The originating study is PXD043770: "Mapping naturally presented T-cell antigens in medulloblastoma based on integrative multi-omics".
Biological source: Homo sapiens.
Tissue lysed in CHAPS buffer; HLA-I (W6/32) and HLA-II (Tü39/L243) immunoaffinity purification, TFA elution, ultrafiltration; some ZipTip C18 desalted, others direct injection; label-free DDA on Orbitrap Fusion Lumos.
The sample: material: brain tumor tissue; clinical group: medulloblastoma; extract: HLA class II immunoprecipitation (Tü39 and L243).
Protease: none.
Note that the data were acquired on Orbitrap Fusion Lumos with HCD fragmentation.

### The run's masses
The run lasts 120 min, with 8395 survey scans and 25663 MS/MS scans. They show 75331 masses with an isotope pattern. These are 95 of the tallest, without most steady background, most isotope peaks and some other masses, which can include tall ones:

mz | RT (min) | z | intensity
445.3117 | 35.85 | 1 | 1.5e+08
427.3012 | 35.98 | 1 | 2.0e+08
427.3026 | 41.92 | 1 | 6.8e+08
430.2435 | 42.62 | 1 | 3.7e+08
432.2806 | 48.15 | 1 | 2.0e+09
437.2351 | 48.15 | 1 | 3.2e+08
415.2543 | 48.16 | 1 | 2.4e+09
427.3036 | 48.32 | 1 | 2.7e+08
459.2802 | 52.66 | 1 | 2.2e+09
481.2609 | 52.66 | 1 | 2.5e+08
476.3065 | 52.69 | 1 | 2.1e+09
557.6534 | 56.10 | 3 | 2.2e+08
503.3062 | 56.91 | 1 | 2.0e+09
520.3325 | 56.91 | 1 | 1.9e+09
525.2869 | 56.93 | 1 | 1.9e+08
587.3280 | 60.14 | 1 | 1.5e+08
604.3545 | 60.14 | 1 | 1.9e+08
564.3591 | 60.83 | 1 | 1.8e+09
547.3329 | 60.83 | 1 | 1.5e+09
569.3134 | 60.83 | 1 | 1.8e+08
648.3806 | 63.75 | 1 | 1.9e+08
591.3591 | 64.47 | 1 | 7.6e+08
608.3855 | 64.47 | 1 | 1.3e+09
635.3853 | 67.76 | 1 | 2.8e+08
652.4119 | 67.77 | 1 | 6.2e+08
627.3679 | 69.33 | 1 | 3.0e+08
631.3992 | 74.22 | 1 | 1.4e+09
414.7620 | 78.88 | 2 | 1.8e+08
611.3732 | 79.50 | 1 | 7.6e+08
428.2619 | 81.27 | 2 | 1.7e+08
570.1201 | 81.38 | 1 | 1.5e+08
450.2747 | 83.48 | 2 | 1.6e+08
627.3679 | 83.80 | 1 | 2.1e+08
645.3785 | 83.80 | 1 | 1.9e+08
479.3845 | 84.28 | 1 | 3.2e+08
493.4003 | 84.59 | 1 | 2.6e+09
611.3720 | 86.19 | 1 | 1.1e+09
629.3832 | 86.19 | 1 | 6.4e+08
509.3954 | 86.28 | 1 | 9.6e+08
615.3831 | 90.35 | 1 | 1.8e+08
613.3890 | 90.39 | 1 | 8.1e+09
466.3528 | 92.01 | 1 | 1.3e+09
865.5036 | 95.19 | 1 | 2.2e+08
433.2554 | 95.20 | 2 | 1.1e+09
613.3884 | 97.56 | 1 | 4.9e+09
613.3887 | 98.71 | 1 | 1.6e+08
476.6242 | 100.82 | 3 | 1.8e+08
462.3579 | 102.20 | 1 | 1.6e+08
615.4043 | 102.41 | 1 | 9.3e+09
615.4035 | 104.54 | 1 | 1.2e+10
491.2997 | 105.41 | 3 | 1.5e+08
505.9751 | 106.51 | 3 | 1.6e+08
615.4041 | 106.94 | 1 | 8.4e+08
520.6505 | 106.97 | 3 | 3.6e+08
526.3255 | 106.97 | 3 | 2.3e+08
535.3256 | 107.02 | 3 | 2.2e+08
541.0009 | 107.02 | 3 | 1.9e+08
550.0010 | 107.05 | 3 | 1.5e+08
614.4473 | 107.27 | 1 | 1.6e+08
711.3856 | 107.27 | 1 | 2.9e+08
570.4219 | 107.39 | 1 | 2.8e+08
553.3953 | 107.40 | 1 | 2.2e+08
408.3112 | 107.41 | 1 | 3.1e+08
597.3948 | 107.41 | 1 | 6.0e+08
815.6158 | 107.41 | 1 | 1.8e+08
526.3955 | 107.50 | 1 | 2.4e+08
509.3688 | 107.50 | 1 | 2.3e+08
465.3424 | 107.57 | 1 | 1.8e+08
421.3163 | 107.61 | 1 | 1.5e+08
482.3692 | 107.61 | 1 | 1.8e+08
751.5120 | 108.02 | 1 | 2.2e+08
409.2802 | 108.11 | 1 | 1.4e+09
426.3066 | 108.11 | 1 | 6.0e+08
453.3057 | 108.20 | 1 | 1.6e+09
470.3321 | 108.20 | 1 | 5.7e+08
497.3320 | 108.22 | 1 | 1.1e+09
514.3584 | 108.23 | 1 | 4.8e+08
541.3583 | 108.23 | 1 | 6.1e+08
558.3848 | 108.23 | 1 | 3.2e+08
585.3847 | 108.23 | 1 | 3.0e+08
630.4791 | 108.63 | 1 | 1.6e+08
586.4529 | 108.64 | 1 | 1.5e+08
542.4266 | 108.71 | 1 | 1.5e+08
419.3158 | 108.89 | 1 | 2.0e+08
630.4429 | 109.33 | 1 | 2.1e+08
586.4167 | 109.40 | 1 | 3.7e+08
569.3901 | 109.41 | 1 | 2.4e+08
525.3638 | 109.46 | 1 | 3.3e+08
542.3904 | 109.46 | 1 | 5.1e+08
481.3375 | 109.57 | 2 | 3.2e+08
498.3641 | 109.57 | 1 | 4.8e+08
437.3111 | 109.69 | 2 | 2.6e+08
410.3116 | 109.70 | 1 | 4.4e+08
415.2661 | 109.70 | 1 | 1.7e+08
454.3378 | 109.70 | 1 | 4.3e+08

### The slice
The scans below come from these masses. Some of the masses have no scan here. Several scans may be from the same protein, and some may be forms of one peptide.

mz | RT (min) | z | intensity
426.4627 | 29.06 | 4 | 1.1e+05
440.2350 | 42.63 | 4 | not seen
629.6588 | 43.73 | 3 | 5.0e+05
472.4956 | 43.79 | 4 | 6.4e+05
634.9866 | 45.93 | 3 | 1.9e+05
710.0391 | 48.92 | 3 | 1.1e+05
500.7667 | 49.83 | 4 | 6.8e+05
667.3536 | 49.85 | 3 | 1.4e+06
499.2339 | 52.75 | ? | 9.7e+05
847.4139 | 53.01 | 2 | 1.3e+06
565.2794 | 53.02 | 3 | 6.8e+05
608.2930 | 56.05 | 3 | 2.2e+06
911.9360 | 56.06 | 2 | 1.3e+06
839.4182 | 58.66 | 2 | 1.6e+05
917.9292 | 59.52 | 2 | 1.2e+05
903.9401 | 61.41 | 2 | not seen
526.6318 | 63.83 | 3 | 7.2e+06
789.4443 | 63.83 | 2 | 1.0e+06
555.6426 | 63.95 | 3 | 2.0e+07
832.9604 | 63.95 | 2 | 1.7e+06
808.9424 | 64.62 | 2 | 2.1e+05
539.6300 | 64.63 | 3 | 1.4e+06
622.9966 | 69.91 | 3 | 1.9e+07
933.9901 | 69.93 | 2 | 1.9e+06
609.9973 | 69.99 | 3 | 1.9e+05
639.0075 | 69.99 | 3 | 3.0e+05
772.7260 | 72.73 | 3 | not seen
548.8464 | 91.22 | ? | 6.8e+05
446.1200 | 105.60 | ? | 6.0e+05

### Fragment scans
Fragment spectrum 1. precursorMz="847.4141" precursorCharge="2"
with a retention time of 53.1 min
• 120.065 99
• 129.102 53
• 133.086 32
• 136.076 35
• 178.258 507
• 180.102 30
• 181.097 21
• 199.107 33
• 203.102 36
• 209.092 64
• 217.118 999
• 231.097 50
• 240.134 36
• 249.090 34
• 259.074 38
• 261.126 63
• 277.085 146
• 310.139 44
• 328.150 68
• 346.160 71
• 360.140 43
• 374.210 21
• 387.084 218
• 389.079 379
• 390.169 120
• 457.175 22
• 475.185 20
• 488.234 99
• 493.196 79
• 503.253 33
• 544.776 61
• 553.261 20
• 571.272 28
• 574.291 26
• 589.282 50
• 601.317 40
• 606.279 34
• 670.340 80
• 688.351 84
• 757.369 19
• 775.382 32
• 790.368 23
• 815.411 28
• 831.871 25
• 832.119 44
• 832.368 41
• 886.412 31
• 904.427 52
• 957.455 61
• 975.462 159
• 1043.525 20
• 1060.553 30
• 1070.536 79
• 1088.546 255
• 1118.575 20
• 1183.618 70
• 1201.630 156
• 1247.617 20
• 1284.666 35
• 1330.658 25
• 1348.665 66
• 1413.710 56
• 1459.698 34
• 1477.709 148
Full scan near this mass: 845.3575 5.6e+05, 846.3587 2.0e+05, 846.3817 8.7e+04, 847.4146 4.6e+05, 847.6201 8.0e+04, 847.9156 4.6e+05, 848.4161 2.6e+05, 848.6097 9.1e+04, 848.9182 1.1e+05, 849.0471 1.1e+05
Sequence: TEEKTVSEALLM(+15.99)EPT
Estimated confidence: firm, 99%
Fragment assignments: 120.065 y1, 199.107 y2-H2O, 203.102 a2, 217.118 y2, 231.097 b2, 249.090 internal M(+15.99)E-CO, 259.074 internal M(+15.99)E-H2O, 261.126 internal LM(+15.99), 277.085 internal M(+15.99)E, 328.150 y3-H2O, 346.160 y3, 360.140 b3, 374.210 internal LLM(+15.99), 390.169 internal LM(+15.99)E, 475.185 y4-H2O, 488.234 b4, 493.196 y4, 503.253 internal LLM(+15.99)E, 544.776 b10^2, 571.272 b5-H2O, 589.282 b5, 601.317 b11^2, 606.279 y5, 670.340 b6-H2O, 688.351 b6, 757.369 b7-H2O, 775.382 b7, 815.411 prec-CH4SO^2, 886.412 b8-H2O, 904.427 b8, 957.455 b9-H2O, 975.462 b9, 1060.553 a10, 1070.536 b10-H2O, 1088.546 b10, 1183.618 b11-H2O, 1201.630 b11, 1284.666 b12-CH4SO, 1330.658 b12-H2O, 1348.665 b12, 1413.710 b13-CH4SO, 1459.698 b13-H2O, 1477.709 b13

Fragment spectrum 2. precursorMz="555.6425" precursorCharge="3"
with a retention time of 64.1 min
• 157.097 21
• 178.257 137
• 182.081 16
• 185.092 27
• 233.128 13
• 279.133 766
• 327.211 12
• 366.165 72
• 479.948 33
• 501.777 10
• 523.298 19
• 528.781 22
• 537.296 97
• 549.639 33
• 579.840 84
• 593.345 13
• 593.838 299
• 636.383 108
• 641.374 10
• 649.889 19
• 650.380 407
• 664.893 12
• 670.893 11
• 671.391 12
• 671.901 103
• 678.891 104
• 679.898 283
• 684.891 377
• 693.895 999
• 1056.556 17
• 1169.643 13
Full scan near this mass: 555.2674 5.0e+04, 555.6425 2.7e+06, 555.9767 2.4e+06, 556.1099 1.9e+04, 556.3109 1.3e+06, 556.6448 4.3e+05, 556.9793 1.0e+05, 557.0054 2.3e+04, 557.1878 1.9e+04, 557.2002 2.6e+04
Sequence: SGPRRYTIAALLSPY
Estimated confidence: good, 90%
Fragment assignments: 157.097 internal SP-CO, 182.081 y1, 185.092 internal SP, 279.133 y2, 366.165 y3, 501.777 b9^2, 528.781 b10-NH3^2, 537.296 b10^2, 549.639 prec-H2O^3, 593.838 b11^2, 641.374 b12-H2O^2, 650.380 b12^2, 684.891 b13-H2O^2, 693.895 b13^2, 1056.556 b10-NH3, 1169.643 b11-NH3

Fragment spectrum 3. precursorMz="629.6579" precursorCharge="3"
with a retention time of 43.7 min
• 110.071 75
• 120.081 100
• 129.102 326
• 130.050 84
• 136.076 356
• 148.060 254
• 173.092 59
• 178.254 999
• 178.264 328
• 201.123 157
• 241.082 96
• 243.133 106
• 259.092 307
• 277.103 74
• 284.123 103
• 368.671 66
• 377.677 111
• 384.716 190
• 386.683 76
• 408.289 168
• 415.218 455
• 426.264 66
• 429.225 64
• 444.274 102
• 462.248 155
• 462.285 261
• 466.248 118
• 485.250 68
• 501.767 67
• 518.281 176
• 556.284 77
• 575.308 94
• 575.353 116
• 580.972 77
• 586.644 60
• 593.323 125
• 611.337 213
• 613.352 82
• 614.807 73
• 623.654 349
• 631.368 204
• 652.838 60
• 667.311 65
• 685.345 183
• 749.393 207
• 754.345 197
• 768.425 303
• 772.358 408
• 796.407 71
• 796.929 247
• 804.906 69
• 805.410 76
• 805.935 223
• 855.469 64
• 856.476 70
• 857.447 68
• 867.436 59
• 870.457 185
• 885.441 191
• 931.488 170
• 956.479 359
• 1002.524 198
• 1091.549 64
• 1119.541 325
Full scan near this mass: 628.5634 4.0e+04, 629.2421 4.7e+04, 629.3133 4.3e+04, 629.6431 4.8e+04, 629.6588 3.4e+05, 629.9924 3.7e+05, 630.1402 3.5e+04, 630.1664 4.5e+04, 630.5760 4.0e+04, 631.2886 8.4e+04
Sequence: EAERAQSIAYHLKIEE
Estimated confidence: firm, 99%
Fragment assignments: 110.071 immonium H, 130.050 y1-H2O, 136.076 immonium Y, 148.060 y1, 173.092 a2, 201.123 internal SI, 243.133 internal IE, 259.092 y2-H2O, 277.103 y2, 377.677 b7-H2O^2, 384.716 y6^2, 386.683 b7^2, 466.248 y7^2, 485.250 internal ERAQ, 501.767 y8^2, 518.281 y4, 586.644 y15^3, 613.352 y5-H2O, 623.654 prec-H2O^3, 631.368 y5, 667.311 b6-H2O, 685.345 b12^2, 749.393 b13^2, 754.345 b7-H2O, 768.425 y6, 772.358 b7, 796.929 b14-H2O^2, 805.935 b14^2, 857.447 a8, 867.436 b8-H2O, 870.457 b15^2, 885.441 b8, 931.488 y7, 956.479 b9, 1002.524 y8, 1091.549 a10, 1119.541 b10

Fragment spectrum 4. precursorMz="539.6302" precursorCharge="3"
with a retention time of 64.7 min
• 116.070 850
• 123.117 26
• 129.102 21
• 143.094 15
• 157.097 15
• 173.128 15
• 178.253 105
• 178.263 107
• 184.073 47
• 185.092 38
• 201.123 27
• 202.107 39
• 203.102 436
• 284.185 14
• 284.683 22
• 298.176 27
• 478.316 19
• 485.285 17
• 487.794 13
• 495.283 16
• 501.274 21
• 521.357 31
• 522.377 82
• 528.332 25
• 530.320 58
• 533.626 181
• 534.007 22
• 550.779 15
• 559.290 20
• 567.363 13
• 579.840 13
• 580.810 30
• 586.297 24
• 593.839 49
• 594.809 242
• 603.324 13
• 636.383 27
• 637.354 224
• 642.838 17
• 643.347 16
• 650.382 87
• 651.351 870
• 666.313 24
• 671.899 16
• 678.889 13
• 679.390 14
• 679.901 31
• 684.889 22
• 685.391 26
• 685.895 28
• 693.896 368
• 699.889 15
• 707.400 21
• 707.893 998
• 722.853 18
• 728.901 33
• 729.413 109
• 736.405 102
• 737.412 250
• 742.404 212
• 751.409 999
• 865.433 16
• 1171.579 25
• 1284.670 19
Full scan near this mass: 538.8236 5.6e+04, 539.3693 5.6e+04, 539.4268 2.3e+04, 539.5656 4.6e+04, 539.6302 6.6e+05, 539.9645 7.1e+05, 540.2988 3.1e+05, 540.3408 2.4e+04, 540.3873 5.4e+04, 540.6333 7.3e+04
Sequence: DSGPRRYTIAALLSP
Estimated confidence: good, 90%
Fragment assignments: 116.070 y1, 173.128 internal LS-CO, 185.092 y2-H2O, 201.123 internal LS, 203.102 y2, 298.176 y3-H2O, 533.626 prec-H2O^3, 550.779 b10-NH3^2, 559.290 b10^2, 586.297 b11-NH3^2, 594.809 b11^2, 642.838 b12-NH3^2, 651.351 b12^2, 707.893 b13^2, 742.404 b14-H2O^2, 751.409 b14^2, 1171.579 b11-NH3, 1284.670 b12-NH3

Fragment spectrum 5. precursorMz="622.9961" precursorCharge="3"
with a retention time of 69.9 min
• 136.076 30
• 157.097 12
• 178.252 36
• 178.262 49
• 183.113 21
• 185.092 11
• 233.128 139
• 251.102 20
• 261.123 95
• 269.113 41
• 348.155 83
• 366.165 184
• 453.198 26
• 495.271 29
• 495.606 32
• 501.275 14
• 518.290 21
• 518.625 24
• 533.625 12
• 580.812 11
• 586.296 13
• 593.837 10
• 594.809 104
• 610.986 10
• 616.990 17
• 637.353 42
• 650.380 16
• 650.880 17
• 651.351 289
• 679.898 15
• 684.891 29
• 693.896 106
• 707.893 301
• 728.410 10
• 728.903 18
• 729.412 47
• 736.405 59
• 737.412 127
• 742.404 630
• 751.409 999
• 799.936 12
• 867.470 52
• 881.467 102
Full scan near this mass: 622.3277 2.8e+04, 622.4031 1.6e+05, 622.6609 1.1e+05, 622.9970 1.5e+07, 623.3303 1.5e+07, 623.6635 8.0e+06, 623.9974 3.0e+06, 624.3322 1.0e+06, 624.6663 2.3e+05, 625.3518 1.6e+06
Compared with scan 4, this peptide measures about 250.10 Da heavier. The peaks in common include scan 4's b11^2, b12^2, b13^2 and b14^2. Moved by the same mass: scan 4's y1 to 366.165 (y3 here), y2 to 453.198 (y4 here).
Sequence: DSGPRRYTIAALLSPYS
Estimated confidence: good, 90%
Fragment assignments: 136.076 immonium Y, 157.097 internal SP-CO, 185.092 internal SP, 233.128 internal PY-CO, 251.102 y2-H2O, 261.123 internal PY, 269.113 y2, 348.155 y3-H2O, 366.165 y3, 453.198 y4, 586.296 b11-NH3^2, 594.809 b11^2, 616.990 prec-H2O^3, 651.351 b12^2, 707.893 b13^2, 742.404 b14-H2O^2, 751.409 b14^2, 799.936 b15^2, 867.470 y16-H2O^2, 881.467 b16^2

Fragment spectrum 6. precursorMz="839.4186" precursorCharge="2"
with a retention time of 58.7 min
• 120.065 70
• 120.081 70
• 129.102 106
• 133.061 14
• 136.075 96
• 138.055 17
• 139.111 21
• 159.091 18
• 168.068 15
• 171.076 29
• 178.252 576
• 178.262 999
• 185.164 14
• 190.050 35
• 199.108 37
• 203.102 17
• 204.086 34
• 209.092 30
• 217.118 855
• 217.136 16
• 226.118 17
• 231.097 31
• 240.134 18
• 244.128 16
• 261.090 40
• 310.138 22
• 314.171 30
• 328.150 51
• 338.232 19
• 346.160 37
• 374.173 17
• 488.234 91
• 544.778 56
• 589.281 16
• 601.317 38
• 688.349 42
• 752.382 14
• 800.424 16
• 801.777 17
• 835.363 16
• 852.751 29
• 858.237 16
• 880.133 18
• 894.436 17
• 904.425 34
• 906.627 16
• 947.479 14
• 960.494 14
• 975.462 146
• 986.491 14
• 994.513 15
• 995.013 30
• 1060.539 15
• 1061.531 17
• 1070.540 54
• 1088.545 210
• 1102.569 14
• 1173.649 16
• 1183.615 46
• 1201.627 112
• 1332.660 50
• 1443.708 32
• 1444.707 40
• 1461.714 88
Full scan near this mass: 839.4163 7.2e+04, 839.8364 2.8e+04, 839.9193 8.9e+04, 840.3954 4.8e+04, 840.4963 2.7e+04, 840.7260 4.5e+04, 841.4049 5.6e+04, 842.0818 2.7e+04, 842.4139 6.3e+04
Against scan 1, this peptide measures about 15.99 Da lighter. Shared peaks include scan 1's b9, b10, b10^2, b11, b11^2, y1, y2 and y3. Shifted by that mass: that scan's b12 to 1332.660, b13 to 1461.714.
Sequence: TEEKTVSEALLMEPT
Estimated confidence: firm, 99%
Fragment assignments: 120.065 y1, 199.108 y2-H2O, 203.102 a2, 217.118 y2, 231.097 b2, 261.090 internal ME, 314.171 internal EAL, 328.150 y3-H2O, 346.160 y3, 374.173 internal LME, 488.234 b4, 544.778 b10^2, 589.281 b5, 601.317 b11^2, 688.349 b6, 904.425 b8, 975.462 b9, 1070.540 b10-H2O, 1088.545 b10, 1183.615 b11-H2O, 1201.627 b11, 1332.660 b12, 1443.708 b13-H2O, 1444.707 b13-H2O iso1, 1461.714 b13

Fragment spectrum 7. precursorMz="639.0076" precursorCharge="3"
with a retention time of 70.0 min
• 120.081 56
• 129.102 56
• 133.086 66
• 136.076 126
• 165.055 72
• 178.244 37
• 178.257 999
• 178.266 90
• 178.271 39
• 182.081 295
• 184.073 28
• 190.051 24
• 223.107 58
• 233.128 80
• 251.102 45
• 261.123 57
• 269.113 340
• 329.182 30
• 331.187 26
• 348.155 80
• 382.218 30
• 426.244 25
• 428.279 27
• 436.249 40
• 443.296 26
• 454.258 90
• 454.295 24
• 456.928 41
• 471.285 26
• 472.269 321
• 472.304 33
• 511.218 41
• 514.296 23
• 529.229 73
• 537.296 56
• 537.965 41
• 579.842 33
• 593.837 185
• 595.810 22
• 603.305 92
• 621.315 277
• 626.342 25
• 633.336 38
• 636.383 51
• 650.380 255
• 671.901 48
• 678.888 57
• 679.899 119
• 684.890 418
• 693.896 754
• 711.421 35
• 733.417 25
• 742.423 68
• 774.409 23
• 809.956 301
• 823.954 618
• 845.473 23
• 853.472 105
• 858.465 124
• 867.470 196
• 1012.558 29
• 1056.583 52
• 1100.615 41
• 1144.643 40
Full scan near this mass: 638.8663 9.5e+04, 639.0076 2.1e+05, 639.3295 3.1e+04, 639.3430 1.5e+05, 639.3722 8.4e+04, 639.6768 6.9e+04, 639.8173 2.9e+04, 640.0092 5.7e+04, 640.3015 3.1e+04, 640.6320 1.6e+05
Relative to scan 2, this peptide measures about 250.10 Da heavier. Shared peaks include scan 2's b10^2, b11^2, b12^2, b13^2 and y1. Shifted by that mass: scan 2's y2 to 529.229 (y4 here).
Sequence: SGPRRYTIAALLSPYSY
Estimated confidence: good, 90%
Fragment assignments: 136.076 immonium Y, 182.081 y1, 233.128 internal PY-CO, 251.102 y2-H2O, 261.123 internal PY, 269.113 y2, 348.155 internal SPY, 511.218 y4-H2O, 529.229 y4, 537.296 b10^2, 593.837 b11^2, 633.336 prec-NH3^3, 650.380 b12^2, 684.890 b13-H2O^2, 693.896 b13^2, 733.417 b14-H2O^2, 742.423 b14^2, 823.954 b15^2, 858.465 b16-H2O^2, 867.470 b16^2

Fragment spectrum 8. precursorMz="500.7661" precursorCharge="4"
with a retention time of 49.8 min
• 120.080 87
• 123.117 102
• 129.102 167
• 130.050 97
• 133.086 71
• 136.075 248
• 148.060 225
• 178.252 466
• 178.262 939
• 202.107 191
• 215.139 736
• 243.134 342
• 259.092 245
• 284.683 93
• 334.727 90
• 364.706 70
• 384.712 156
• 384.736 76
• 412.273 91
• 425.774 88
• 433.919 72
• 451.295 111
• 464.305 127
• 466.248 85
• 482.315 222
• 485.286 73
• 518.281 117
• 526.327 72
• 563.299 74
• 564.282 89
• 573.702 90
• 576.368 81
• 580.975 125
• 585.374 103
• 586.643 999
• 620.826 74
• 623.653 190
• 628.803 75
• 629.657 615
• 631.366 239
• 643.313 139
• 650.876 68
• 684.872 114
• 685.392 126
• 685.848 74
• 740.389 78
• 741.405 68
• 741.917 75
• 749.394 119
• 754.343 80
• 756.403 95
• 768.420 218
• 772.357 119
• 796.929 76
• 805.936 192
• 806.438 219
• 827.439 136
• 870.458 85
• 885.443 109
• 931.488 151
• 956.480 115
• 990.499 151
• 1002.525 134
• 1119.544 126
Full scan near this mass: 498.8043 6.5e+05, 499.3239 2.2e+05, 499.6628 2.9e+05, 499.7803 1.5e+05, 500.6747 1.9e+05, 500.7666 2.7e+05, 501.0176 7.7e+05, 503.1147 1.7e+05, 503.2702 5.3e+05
Against scan 3, this peptide measures about 113.08 Da heavier. Shared peaks include scan 3's y4, y5, y6, y6^2, y7, y7^2, y8 and y15^3. Moved by the same mass, divided by the ion's charge: that scan's b7 to 885.443 (b8 here), b13^2 to 805.936 (b14^2 here).
Sequence: LEAERAQSIAYHLKIEE
Estimated confidence: firm, 99%
Fragment assignments: 130.050 y1-H2O, 136.075 immonium Y, 148.060 y1, 215.139 a2, 243.134 b2, 259.092 y2-H2O, 384.712 y6^2, 466.248 y7^2, 518.281 y4, 586.643 y15^3, 629.657 y16^3, 631.366 y5, 768.420 y6, 796.929 b14-H2O^2, 805.936 b14^2, 806.438 b14^2 iso1, 870.458 y15-H2O^2, 885.443 b8, 931.488 y7, 1002.525 y8

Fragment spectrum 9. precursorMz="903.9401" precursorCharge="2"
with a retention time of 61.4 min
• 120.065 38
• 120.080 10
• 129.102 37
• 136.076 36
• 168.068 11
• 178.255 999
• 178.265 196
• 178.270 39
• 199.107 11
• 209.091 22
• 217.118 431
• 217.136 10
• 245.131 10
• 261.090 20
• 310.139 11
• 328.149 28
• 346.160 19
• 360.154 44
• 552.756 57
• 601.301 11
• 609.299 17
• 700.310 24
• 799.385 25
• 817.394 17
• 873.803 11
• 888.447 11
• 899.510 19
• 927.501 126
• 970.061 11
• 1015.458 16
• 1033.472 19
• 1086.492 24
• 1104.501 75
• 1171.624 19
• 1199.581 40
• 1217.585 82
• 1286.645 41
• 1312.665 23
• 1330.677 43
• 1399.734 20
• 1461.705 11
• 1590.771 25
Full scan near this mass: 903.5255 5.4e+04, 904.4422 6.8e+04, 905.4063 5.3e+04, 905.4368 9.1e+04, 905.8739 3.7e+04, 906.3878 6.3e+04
Against scan 6, the neutral mass is about 129.04 Da heavier. Shared peaks include scan 6's y1, y2 and y3. Moved by the same mass, divided by the ion's charge: scan 6's b6 to 817.394 (b7 here), b8 to 1033.472 (b9 here), b9 to 1104.501 (b10 here), b10 to 1217.585 (b11 here), b10^2 to 609.299 (b11^2 here).
Sequence: ETEEKTVSEALLMEPT
Estimated confidence: firm, 99%
Fragment assignments: 120.065 y1, 199.107 y2-H2O, 217.118 y2, 328.149 y3-H2O, 346.160 y3, 552.756 b10^2, 609.299 b11^2, 700.310 b6-H2O, 799.385 b7-H2O, 817.394 b7, 1015.458 b9-H2O, 1033.472 b9, 1086.492 b10-H2O, 1104.501 b10, 1199.581 b11-H2O, 1217.585 b11, 1312.665 b12-H2O, 1330.677 b12, 1461.705 b13, 1590.771 b14

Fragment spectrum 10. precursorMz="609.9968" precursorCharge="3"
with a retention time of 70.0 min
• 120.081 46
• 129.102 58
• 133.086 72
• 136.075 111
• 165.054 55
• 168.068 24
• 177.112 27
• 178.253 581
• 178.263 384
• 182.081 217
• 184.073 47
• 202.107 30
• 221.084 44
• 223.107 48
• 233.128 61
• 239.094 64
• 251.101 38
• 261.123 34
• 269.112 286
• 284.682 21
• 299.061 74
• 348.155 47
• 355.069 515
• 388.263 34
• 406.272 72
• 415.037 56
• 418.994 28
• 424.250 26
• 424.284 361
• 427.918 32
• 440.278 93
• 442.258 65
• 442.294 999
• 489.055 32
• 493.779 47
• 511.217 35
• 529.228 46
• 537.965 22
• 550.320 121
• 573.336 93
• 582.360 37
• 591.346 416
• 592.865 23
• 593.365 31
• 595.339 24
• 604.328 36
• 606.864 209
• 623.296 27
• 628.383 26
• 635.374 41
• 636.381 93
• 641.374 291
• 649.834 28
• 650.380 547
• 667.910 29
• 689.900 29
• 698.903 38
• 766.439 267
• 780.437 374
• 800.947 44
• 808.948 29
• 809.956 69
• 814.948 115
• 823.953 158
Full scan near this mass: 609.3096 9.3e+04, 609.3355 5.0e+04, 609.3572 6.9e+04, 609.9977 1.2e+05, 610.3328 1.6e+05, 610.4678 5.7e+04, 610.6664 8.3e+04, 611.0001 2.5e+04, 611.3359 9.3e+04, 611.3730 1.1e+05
Compared with scan 7, this peptide measures about 87.03 Da lighter. Recurring here: that scan's y1, y2 and y4. Moved by the same mass, divided by the ion's charge: that scan's b10^2 to 493.779 (b9^2 here), b11^2 to 550.320 (b10^2 here), b12^2 to 606.864 (b11^2 here), b13^2 to 650.380 (b12^2 here), b14^2 to 698.903 (b13^2 here).
Sequence: GPRRYTIAALLSPYSY
Estimated confidence: good, 90%
Fragment assignments: 136.075 immonium Y, 182.081 y1, 251.101 y2-H2O, 269.112 y2, 348.155 internal SPY, 493.779 b9^2, 511.217 y4-H2O, 529.228 y4, 550.320 b10^2, 606.864 b11^2, 641.374 b12-H2O^2, 650.380 b12^2, 689.900 b13-H2O^2, 698.903 b13^2, 780.437 b14^2, 814.948 b15-H2O^2, 823.953 b15^2

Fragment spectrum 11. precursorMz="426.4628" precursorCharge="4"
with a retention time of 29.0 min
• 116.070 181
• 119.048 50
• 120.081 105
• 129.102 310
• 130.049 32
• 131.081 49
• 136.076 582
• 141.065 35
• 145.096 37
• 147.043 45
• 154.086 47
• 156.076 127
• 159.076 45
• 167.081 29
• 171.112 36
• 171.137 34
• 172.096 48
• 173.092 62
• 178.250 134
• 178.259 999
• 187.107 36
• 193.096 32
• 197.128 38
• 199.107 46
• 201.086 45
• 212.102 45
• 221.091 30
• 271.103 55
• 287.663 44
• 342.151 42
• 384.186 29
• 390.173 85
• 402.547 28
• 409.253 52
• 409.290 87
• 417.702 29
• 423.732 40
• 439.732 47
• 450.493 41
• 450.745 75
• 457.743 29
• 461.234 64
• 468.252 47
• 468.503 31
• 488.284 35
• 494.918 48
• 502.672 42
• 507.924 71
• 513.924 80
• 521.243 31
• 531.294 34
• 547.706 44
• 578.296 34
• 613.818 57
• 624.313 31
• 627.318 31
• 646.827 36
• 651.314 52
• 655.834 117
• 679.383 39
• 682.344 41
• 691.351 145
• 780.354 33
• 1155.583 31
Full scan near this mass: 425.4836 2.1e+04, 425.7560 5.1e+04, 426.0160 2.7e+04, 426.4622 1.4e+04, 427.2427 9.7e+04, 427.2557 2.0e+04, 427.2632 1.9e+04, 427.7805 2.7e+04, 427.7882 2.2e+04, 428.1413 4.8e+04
Sequence: YGTAGFRTKAEHLDH
Estimated confidence: firm, 99%
Fragment assignments: 120.081 immonium F, 136.076 immonium Y, 156.076 y1, 193.096 a2, 221.091 b2, 271.103 y2, 384.186 y3, 461.234 y12^3, 494.918 y13^3, 513.924 y14^3, 521.243 y4, 627.318 y10^2, 646.827 y11-H2O^2, 651.314 b12-H2O^2, 655.834 y11^2, 682.344 y12-H2O^2, 691.351 y12^2

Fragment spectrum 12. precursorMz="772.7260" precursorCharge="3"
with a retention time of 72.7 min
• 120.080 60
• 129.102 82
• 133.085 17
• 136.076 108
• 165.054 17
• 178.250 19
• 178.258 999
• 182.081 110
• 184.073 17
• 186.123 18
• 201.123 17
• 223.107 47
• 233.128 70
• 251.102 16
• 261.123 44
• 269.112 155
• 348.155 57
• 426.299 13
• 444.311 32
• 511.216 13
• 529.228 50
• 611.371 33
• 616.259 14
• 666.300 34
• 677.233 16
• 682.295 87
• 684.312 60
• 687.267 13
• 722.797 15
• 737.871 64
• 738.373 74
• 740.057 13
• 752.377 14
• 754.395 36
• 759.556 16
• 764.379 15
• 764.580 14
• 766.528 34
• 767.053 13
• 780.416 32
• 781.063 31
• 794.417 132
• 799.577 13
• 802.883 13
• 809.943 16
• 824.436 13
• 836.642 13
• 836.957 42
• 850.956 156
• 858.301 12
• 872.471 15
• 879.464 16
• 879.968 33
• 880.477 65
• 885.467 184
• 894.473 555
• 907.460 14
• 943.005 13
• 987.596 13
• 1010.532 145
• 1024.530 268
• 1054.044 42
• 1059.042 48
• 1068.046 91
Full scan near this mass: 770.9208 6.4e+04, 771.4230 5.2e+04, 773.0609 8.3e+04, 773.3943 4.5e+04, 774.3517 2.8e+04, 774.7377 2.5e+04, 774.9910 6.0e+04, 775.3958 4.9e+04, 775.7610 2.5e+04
Against scan 7, this peptide measures about 401.16 Da heavier. Shared peaks include that scan's y1, y2 and y4. Shifted by that mass, divided by the ion's charge: scan 7's b10^2 to 737.871 (b14^2 here), b11^2 to 794.417 (b15^2 here), b12^2 to 850.956 (b16^2 here), b13^2 to 894.473 (b17^2 here), b14^2 to 943.005 (b18^2 here).
Sequence: TANDSGPRRYTIAALLSPYSY
Estimated confidence: good, 90%
Fragment assignments: 136.076 immonium Y, 182.081 y1, 201.123 internal LS, 233.128 internal PY-CO, 251.102 y2-H2O, 261.123 internal PY, 269.112 y2, 348.155 internal SPY, 511.216 y4-H2O, 529.228 y4, 616.259 y5, 737.871 b14^2, 738.373 b14^2 iso1, 767.053 prec-NH3^3, 794.417 b15^2, 850.956 b16^2, 885.467 b17-H2O^2, 894.473 b17^2, 943.005 b18^2, 1024.530 b19^2, 1059.042 b20-H2O^2, 1068.046 b20^2

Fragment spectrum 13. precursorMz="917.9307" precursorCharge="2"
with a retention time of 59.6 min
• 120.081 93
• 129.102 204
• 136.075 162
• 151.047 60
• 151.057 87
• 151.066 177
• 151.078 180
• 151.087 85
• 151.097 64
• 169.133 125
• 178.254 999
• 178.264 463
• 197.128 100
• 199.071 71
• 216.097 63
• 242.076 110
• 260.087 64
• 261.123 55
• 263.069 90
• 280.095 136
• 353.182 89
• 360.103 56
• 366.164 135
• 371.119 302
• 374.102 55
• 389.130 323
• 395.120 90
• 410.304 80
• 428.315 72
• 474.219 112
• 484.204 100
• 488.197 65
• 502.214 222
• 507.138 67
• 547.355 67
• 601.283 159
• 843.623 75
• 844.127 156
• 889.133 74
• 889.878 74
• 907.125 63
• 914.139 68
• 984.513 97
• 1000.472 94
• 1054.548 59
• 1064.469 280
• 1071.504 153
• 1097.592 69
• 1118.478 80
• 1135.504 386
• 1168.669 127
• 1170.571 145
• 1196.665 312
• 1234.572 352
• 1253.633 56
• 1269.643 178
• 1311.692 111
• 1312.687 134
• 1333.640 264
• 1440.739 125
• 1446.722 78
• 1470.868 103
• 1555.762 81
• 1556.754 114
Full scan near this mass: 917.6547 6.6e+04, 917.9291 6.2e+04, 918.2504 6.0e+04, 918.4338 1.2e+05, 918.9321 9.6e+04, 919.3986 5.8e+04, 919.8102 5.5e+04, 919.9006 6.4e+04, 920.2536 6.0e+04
Sequence: DGSEIVVAGRLVDEDM(+15.99)N
Estimated confidence: firm, 99%
Fragment assignments: 216.097 y2-CH4SO, 242.076 b3-H2O, 260.087 b3, 263.069 y2-NH3, 280.095 y2, 360.103 internal DED, 371.119 b4-H2O, 389.130 b4, 395.120 y3, 474.219 a5, 484.204 b5-H2O, 502.214 b5, 507.138 y4-NH3, 601.283 b6, 984.513 b10, 1000.472 y9-CH4SO, 1064.469 y9, 1071.504 y10-CH4SO, 1097.592 b11, 1118.478 y10-NH3, 1135.504 y10, 1168.669 a12, 1170.571 y11-CH4SO, 1196.665 b12, 1234.572 y11, 1269.643 y12-CH4SO, 1311.692 b13, 1312.687 b13 iso1, 1333.640 y12, 1440.739 b14, 1446.722 y13, 1555.762 b15, 1556.754 b15 iso1

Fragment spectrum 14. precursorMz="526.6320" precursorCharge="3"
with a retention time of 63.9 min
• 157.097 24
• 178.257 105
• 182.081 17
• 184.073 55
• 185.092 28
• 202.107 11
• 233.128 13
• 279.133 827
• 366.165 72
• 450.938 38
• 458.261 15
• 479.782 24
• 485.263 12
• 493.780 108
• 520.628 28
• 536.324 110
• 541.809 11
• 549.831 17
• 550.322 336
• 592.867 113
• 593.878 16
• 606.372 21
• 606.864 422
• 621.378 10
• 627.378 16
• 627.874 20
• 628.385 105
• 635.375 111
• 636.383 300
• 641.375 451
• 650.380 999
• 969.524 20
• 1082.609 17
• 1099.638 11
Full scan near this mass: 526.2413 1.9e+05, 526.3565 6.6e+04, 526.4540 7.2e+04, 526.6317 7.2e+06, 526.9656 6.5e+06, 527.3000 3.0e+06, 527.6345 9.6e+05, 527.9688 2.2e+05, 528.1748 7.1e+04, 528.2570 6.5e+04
Compared with scan 2, the neutral mass is about 87.03 Da lighter. The peaks in common include that scan's y1, y2 and y3. Shifted by that mass, divided by the ion's charge: that scan's b9^2 to 458.261 (b8^2 here), b10^2 to 493.780 (b9^2 here), b11^2 to 550.322 (b10^2 here), b12^2 to 606.864 (b11^2 here), b13^2 to 650.380 (b12^2 here).
Sequence: GPRRYTIAALLSPY
Estimated confidence: good, 90%
Fragment assignments: 157.097 internal SP-CO, 182.081 y1, 185.092 internal SP, 279.133 y2, 366.165 y3, 458.261 b8^2, 485.263 b9-NH3^2, 493.780 b9^2, 520.628 prec-H2O^3, 541.809 b10-NH3^2, 550.322 b10^2, 606.864 b11^2, 641.375 b12-H2O^2, 650.380 b12^2, 969.524 b9-NH3, 1082.609 b10-NH3, 1099.638 b10

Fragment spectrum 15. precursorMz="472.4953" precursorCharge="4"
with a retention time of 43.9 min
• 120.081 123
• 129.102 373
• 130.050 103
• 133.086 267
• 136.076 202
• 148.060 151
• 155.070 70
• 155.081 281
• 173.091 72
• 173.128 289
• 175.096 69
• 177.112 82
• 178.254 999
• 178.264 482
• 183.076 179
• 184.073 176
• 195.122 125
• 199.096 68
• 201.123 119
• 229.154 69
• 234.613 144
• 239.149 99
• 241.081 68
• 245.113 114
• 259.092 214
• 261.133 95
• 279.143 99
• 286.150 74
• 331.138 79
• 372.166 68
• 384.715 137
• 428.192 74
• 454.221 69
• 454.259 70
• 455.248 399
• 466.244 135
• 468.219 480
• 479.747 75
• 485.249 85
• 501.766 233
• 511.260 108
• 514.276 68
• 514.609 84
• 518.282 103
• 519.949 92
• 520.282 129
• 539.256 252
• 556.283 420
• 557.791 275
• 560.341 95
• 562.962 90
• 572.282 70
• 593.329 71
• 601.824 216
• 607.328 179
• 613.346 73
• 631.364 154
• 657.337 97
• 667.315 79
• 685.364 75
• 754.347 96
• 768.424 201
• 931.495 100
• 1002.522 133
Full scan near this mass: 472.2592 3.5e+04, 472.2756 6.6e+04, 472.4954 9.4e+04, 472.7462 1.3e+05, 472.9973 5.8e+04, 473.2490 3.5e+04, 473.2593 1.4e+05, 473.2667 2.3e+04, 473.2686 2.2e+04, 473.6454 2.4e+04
The same neutral mass as scan 3, in a different charge state and at about the same time. Shared peaks include scan 3's y4, y5, y6, y6^2, y7, y7^2, y8 and y8^2.
Sequence: EAERAQSIAYHLKIEE
Estimated confidence: firm, 99%
Fragment assignments: 130.050 y1-H2O, 136.076 immonium Y, 148.060 y1, 173.091 a2, 183.076 b2-H2O, 234.613 b4-H2O^2, 259.092 y2-H2O, 372.166 internal AYH, 384.715 y6^2, 466.244 y7^2, 468.219 b4-H2O, 485.249 internal ERAQ, 501.766 y8^2, 518.282 y4, 519.949 y13^3, 520.282 y13^3 iso1, 539.256 b5-H2O, 562.962 y14^3, 601.824 y10^2, 613.346 y5-H2O, 631.364 y5, 657.337 y11-NH3^2, 667.315 b6-H2O, 754.347 b7-H2O, 768.424 y6, 931.495 y7, 1002.522 y8

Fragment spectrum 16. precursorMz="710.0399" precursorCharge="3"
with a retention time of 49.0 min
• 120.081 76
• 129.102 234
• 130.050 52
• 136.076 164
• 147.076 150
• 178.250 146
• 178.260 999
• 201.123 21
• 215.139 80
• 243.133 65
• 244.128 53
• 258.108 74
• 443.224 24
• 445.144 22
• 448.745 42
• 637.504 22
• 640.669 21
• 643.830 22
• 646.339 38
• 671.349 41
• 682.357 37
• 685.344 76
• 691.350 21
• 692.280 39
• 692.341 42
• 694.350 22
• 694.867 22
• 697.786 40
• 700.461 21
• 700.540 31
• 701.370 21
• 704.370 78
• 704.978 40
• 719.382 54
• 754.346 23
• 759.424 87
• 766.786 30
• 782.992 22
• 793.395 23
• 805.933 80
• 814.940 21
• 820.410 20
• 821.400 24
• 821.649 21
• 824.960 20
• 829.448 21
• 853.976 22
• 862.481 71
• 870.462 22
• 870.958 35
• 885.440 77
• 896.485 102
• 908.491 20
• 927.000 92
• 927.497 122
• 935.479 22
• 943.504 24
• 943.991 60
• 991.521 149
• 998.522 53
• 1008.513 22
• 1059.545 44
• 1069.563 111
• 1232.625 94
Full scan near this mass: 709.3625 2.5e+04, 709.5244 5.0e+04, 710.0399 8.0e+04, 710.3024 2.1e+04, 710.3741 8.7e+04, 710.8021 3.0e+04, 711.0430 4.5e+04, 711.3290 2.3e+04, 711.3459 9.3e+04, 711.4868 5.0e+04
Relative to scan 8, the neutral mass is about 128.06 Da heavier. Shared peaks include scan 8's b2, b8 and b14^2. Moved by the same mass, divided by the ion's charge: that scan's y4 to 646.339 (y5 here), y5 to 759.424 (y6 here), y6 to 896.485 (y7 here), y6^2 to 448.745 (y7^2 here), y7 to 1059.545 (y8 here).
Sequence: LEAERAQSIAYHLKIEEQ
Estimated confidence: firm, 99%
Fragment assignments: 130.050 y1-NH3, 136.076 immonium Y, 147.076 y1, 201.123 internal SI, 215.139 a2, 243.133 b2, 258.108 y2-H2O, 443.224 b8^2, 448.745 y7^2, 646.339 y5, 685.344 b12^2, 704.370 prec-NH3^3, 759.424 y6, 805.933 b14^2, 862.481 b15^2, 885.440 b8, 896.485 y7, 927.000 b16^2, 927.497 b16^2 iso1, 991.521 b17^2, 998.522 b9, 1059.545 y8, 1069.563 b10, 1232.625 b11

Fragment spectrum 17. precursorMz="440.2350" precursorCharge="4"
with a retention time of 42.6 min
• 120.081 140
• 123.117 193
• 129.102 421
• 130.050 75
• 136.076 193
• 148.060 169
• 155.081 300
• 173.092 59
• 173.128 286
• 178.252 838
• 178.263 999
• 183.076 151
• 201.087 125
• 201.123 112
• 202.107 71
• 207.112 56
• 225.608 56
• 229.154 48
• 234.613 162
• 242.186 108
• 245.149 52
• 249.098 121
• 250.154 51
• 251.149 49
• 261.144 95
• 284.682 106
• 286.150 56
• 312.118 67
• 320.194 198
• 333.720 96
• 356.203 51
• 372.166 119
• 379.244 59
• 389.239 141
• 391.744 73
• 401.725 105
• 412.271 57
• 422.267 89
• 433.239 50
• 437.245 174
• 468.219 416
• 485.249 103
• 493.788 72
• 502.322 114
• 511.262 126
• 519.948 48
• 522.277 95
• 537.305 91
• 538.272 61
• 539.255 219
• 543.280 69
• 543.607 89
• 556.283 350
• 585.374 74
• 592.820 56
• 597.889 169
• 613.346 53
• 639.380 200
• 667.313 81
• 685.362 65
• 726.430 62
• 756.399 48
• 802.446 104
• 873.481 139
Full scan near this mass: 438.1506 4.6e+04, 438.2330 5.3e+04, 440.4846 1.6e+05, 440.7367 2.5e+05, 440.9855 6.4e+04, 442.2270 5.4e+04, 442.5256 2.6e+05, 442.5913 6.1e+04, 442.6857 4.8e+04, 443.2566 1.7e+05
Relative to scan 3, the neutral mass is about 129.04 Da lighter. Recurring here: scan 3's y1. Moved by the same mass, divided by the ion's charge: that scan's y4 to 389.239 (y3 here), y5 to 502.322 (y4 here), y6 to 639.380 (y5 here), y6^2 to 320.194 (y5^2 here), y7 to 802.446 (y6 here).
Sequence: EAERAQSIAYHLKIE
Estimated confidence: firm, 99%
Fragment assignments: 130.050 y1-H2O, 136.076 immonium Y, 148.060 y1, 173.092 a2, 183.076 b2-H2O, 201.087 b2, 234.613 b4-H2O^2, 261.144 y2, 312.118 b3-H2O, 320.194 y5^2, 356.203 internal RAQ, 372.166 internal AYH, 379.244 internal HLK, 389.239 y3, 401.725 y6^2, 437.245 y7^2, 468.219 b4-H2O, 485.249 internal ERAQ, 493.788 y8^2, 502.322 y4, 519.948 y13^3, 537.305 y9^2, 539.255 b5-H2O, 592.820 y10-NH3^2, 639.380 y5, 667.313 b6-H2O, 802.446 y6, 873.481 y7

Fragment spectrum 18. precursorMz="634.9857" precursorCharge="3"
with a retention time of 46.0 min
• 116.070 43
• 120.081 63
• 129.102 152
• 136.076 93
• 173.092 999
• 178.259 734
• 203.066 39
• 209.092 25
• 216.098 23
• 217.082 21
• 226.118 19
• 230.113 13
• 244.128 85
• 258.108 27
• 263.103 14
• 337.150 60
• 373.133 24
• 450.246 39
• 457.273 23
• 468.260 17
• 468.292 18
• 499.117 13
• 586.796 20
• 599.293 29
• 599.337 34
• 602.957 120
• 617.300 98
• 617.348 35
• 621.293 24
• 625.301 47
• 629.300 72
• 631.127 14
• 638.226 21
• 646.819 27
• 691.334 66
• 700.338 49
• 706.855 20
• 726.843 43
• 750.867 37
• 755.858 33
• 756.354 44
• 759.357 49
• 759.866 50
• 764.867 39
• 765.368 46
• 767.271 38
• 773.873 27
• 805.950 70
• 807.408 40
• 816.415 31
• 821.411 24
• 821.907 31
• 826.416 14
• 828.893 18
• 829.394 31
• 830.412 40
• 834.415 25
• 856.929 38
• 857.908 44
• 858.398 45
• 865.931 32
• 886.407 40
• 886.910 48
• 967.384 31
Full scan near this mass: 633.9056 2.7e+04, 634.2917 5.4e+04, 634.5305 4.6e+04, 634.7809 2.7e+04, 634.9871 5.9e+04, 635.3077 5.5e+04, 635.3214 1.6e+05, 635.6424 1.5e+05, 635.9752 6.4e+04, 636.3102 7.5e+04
Sequence: EPQEKKLSENTDFLAPG
Estimated confidence: good, 90%
Fragment assignments: 120.081 immonium F, 173.092 y2, 209.092 b2-H2O, 216.098 internal NT, 217.082 internal SE, 226.118 y3-H2O, 230.113 internal QE-CO, 244.128 y3, 258.108 internal QE, 263.103 internal DF, 337.150 b3-H2O, 691.334 b12-H2O^2, 700.338 b12^2, 764.867 b13-H2O^2, 765.368 b13-NH3^2, 773.873 b13^2, 821.411 b14-H2O^2, 821.907 b14-NH3^2, 830.412 b14^2, 856.929 b15-H2O^2, 865.931 b15^2

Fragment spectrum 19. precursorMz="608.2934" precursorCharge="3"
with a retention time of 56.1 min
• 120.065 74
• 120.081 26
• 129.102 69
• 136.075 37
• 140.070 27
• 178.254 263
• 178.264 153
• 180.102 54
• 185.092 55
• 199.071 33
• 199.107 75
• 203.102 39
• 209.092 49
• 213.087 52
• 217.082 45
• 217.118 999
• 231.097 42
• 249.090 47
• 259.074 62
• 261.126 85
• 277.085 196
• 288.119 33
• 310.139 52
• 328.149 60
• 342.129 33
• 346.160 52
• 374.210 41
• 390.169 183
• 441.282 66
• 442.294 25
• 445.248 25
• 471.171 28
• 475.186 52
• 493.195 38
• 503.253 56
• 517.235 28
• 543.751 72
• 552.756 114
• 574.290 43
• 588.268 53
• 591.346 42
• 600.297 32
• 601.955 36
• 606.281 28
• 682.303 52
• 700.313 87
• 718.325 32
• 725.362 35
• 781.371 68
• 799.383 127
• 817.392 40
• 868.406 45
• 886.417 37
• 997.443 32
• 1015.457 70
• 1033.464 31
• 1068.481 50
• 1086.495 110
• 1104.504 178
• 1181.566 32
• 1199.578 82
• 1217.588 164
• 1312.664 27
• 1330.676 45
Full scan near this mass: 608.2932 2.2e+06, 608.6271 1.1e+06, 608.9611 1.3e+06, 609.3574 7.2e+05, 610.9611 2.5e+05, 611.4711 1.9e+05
Relative to scan 9, this peptide measures about 15.99 Da heavier. The peaks in common include that scan's b9, b10, b10^2, b11, b12, y1, y2 and y3.
Sequence: ETEEKTVSEALLM(+15.99)EPT
Estimated confidence: firm, 99%
Fragment assignments: 120.065 y1, 199.071 internal SE-H2O, 199.107 y2-H2O, 203.102 a2, 213.087 b2-H2O, 217.082 internal SE, 217.118 y2, 231.097 b2, 249.090 internal M(+15.99)E-CO, 259.074 internal M(+15.99)E-H2O, 261.126 internal LM(+15.99), 277.085 internal M(+15.99)E, 288.119 internal SEA, 328.149 y3-H2O, 342.129 b3-H2O, 346.160 y3, 374.210 internal LLM(+15.99), 390.169 internal LM(+15.99)E, 445.248 internal ALLM(+15.99), 471.171 b4-H2O, 475.186 y4-H2O, 493.195 y4, 503.253 internal LLM(+15.99)E, 517.235 b9^2, 543.751 b10-H2O^2, 552.756 b10^2, 588.268 y5-H2O, 600.297 b11-H2O^2, 606.281 y5, 700.313 b6-H2O, 718.325 b6, 799.383 b7-H2O, 817.392 b7, 886.417 b8-H2O, 1015.457 b9-H2O, 1033.464 b9, 1086.495 b10-H2O, 1104.504 b10, 1199.578 b11-H2O, 1217.588 b11, 1312.664 b12-H2O, 1330.676 b12

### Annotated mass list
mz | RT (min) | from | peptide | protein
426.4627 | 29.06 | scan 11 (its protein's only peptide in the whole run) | YGTAGFRTKAEHLDH | PGM3 (rests on one peptide)
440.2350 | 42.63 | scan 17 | EAERAQSIAYHLKIE | SPARCL1
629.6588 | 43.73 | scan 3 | EAERAQSIAYHLKIEE | SPARCL1
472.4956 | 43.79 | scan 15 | EAERAQSIAYHLKIEE | SPARCL1
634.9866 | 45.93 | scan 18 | EPQEKKLSENTDFLAPG | SPARCL1
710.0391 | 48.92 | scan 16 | LEAERAQSIAYHLKIEEQ | SPARCL1
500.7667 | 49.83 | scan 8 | LEAERAQSIAYHLKIEE | SPARCL1
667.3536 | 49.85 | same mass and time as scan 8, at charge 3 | LEAERAQSIAYHLKIEE | SPARCL1
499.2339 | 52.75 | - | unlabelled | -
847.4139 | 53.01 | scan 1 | TEEKTVSEALLM(+15.99)EPT | SPARCL1
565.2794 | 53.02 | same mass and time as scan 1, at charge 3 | TEEKTVSEALLM(+15.99)EPT | SPARCL1
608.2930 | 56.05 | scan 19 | ETEEKTVSEALLM(+15.99)EPT | SPARCL1
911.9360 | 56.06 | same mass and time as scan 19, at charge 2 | ETEEKTVSEALLM(+15.99)EPT | SPARCL1
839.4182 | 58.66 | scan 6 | TEEKTVSEALLMEPT | SPARCL1
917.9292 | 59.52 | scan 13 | DGSEIVVAGRLVDEDM(+15.99)N | ITIH3
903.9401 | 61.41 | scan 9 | ETEEKTVSEALLMEPT | SPARCL1
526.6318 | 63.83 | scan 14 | GPRRYTIAALLSPY | TTR
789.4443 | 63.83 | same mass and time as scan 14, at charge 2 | GPRRYTIAALLSPY | TTR
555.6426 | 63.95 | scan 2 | SGPRRYTIAALLSPY | TTR
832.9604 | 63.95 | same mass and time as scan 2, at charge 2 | SGPRRYTIAALLSPY | TTR
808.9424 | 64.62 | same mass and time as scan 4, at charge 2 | DSGPRRYTIAALLSP | TTR
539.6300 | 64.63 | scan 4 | DSGPRRYTIAALLSP | TTR
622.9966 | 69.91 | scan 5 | DSGPRRYTIAALLSPYS | TTR
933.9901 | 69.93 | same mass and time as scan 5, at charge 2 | DSGPRRYTIAALLSPYS | TTR
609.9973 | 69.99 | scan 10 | GPRRYTIAALLSPYSY | TTR
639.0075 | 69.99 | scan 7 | SGPRRYTIAALLSPYSY | TTR
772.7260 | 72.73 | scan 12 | TANDSGPRRYTIAALLSPYSY | TTR
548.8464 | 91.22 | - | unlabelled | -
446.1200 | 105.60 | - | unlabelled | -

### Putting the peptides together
- Scans 1, 3, 6, 8, 9, 15, 16, 17, 18 and 19: 7 peptides of SPARC-like protein 1 (SPARCL1, Q14515). These scans cover residues 128-144, 310-325 and 369-386 of its 664 residues.
- Scans 2, 4, 5, 7, 10, 12 and 14: 7 peptides of Transthyretin (TTR, P02766). These scans cover residues 116-136 of its 147 residues.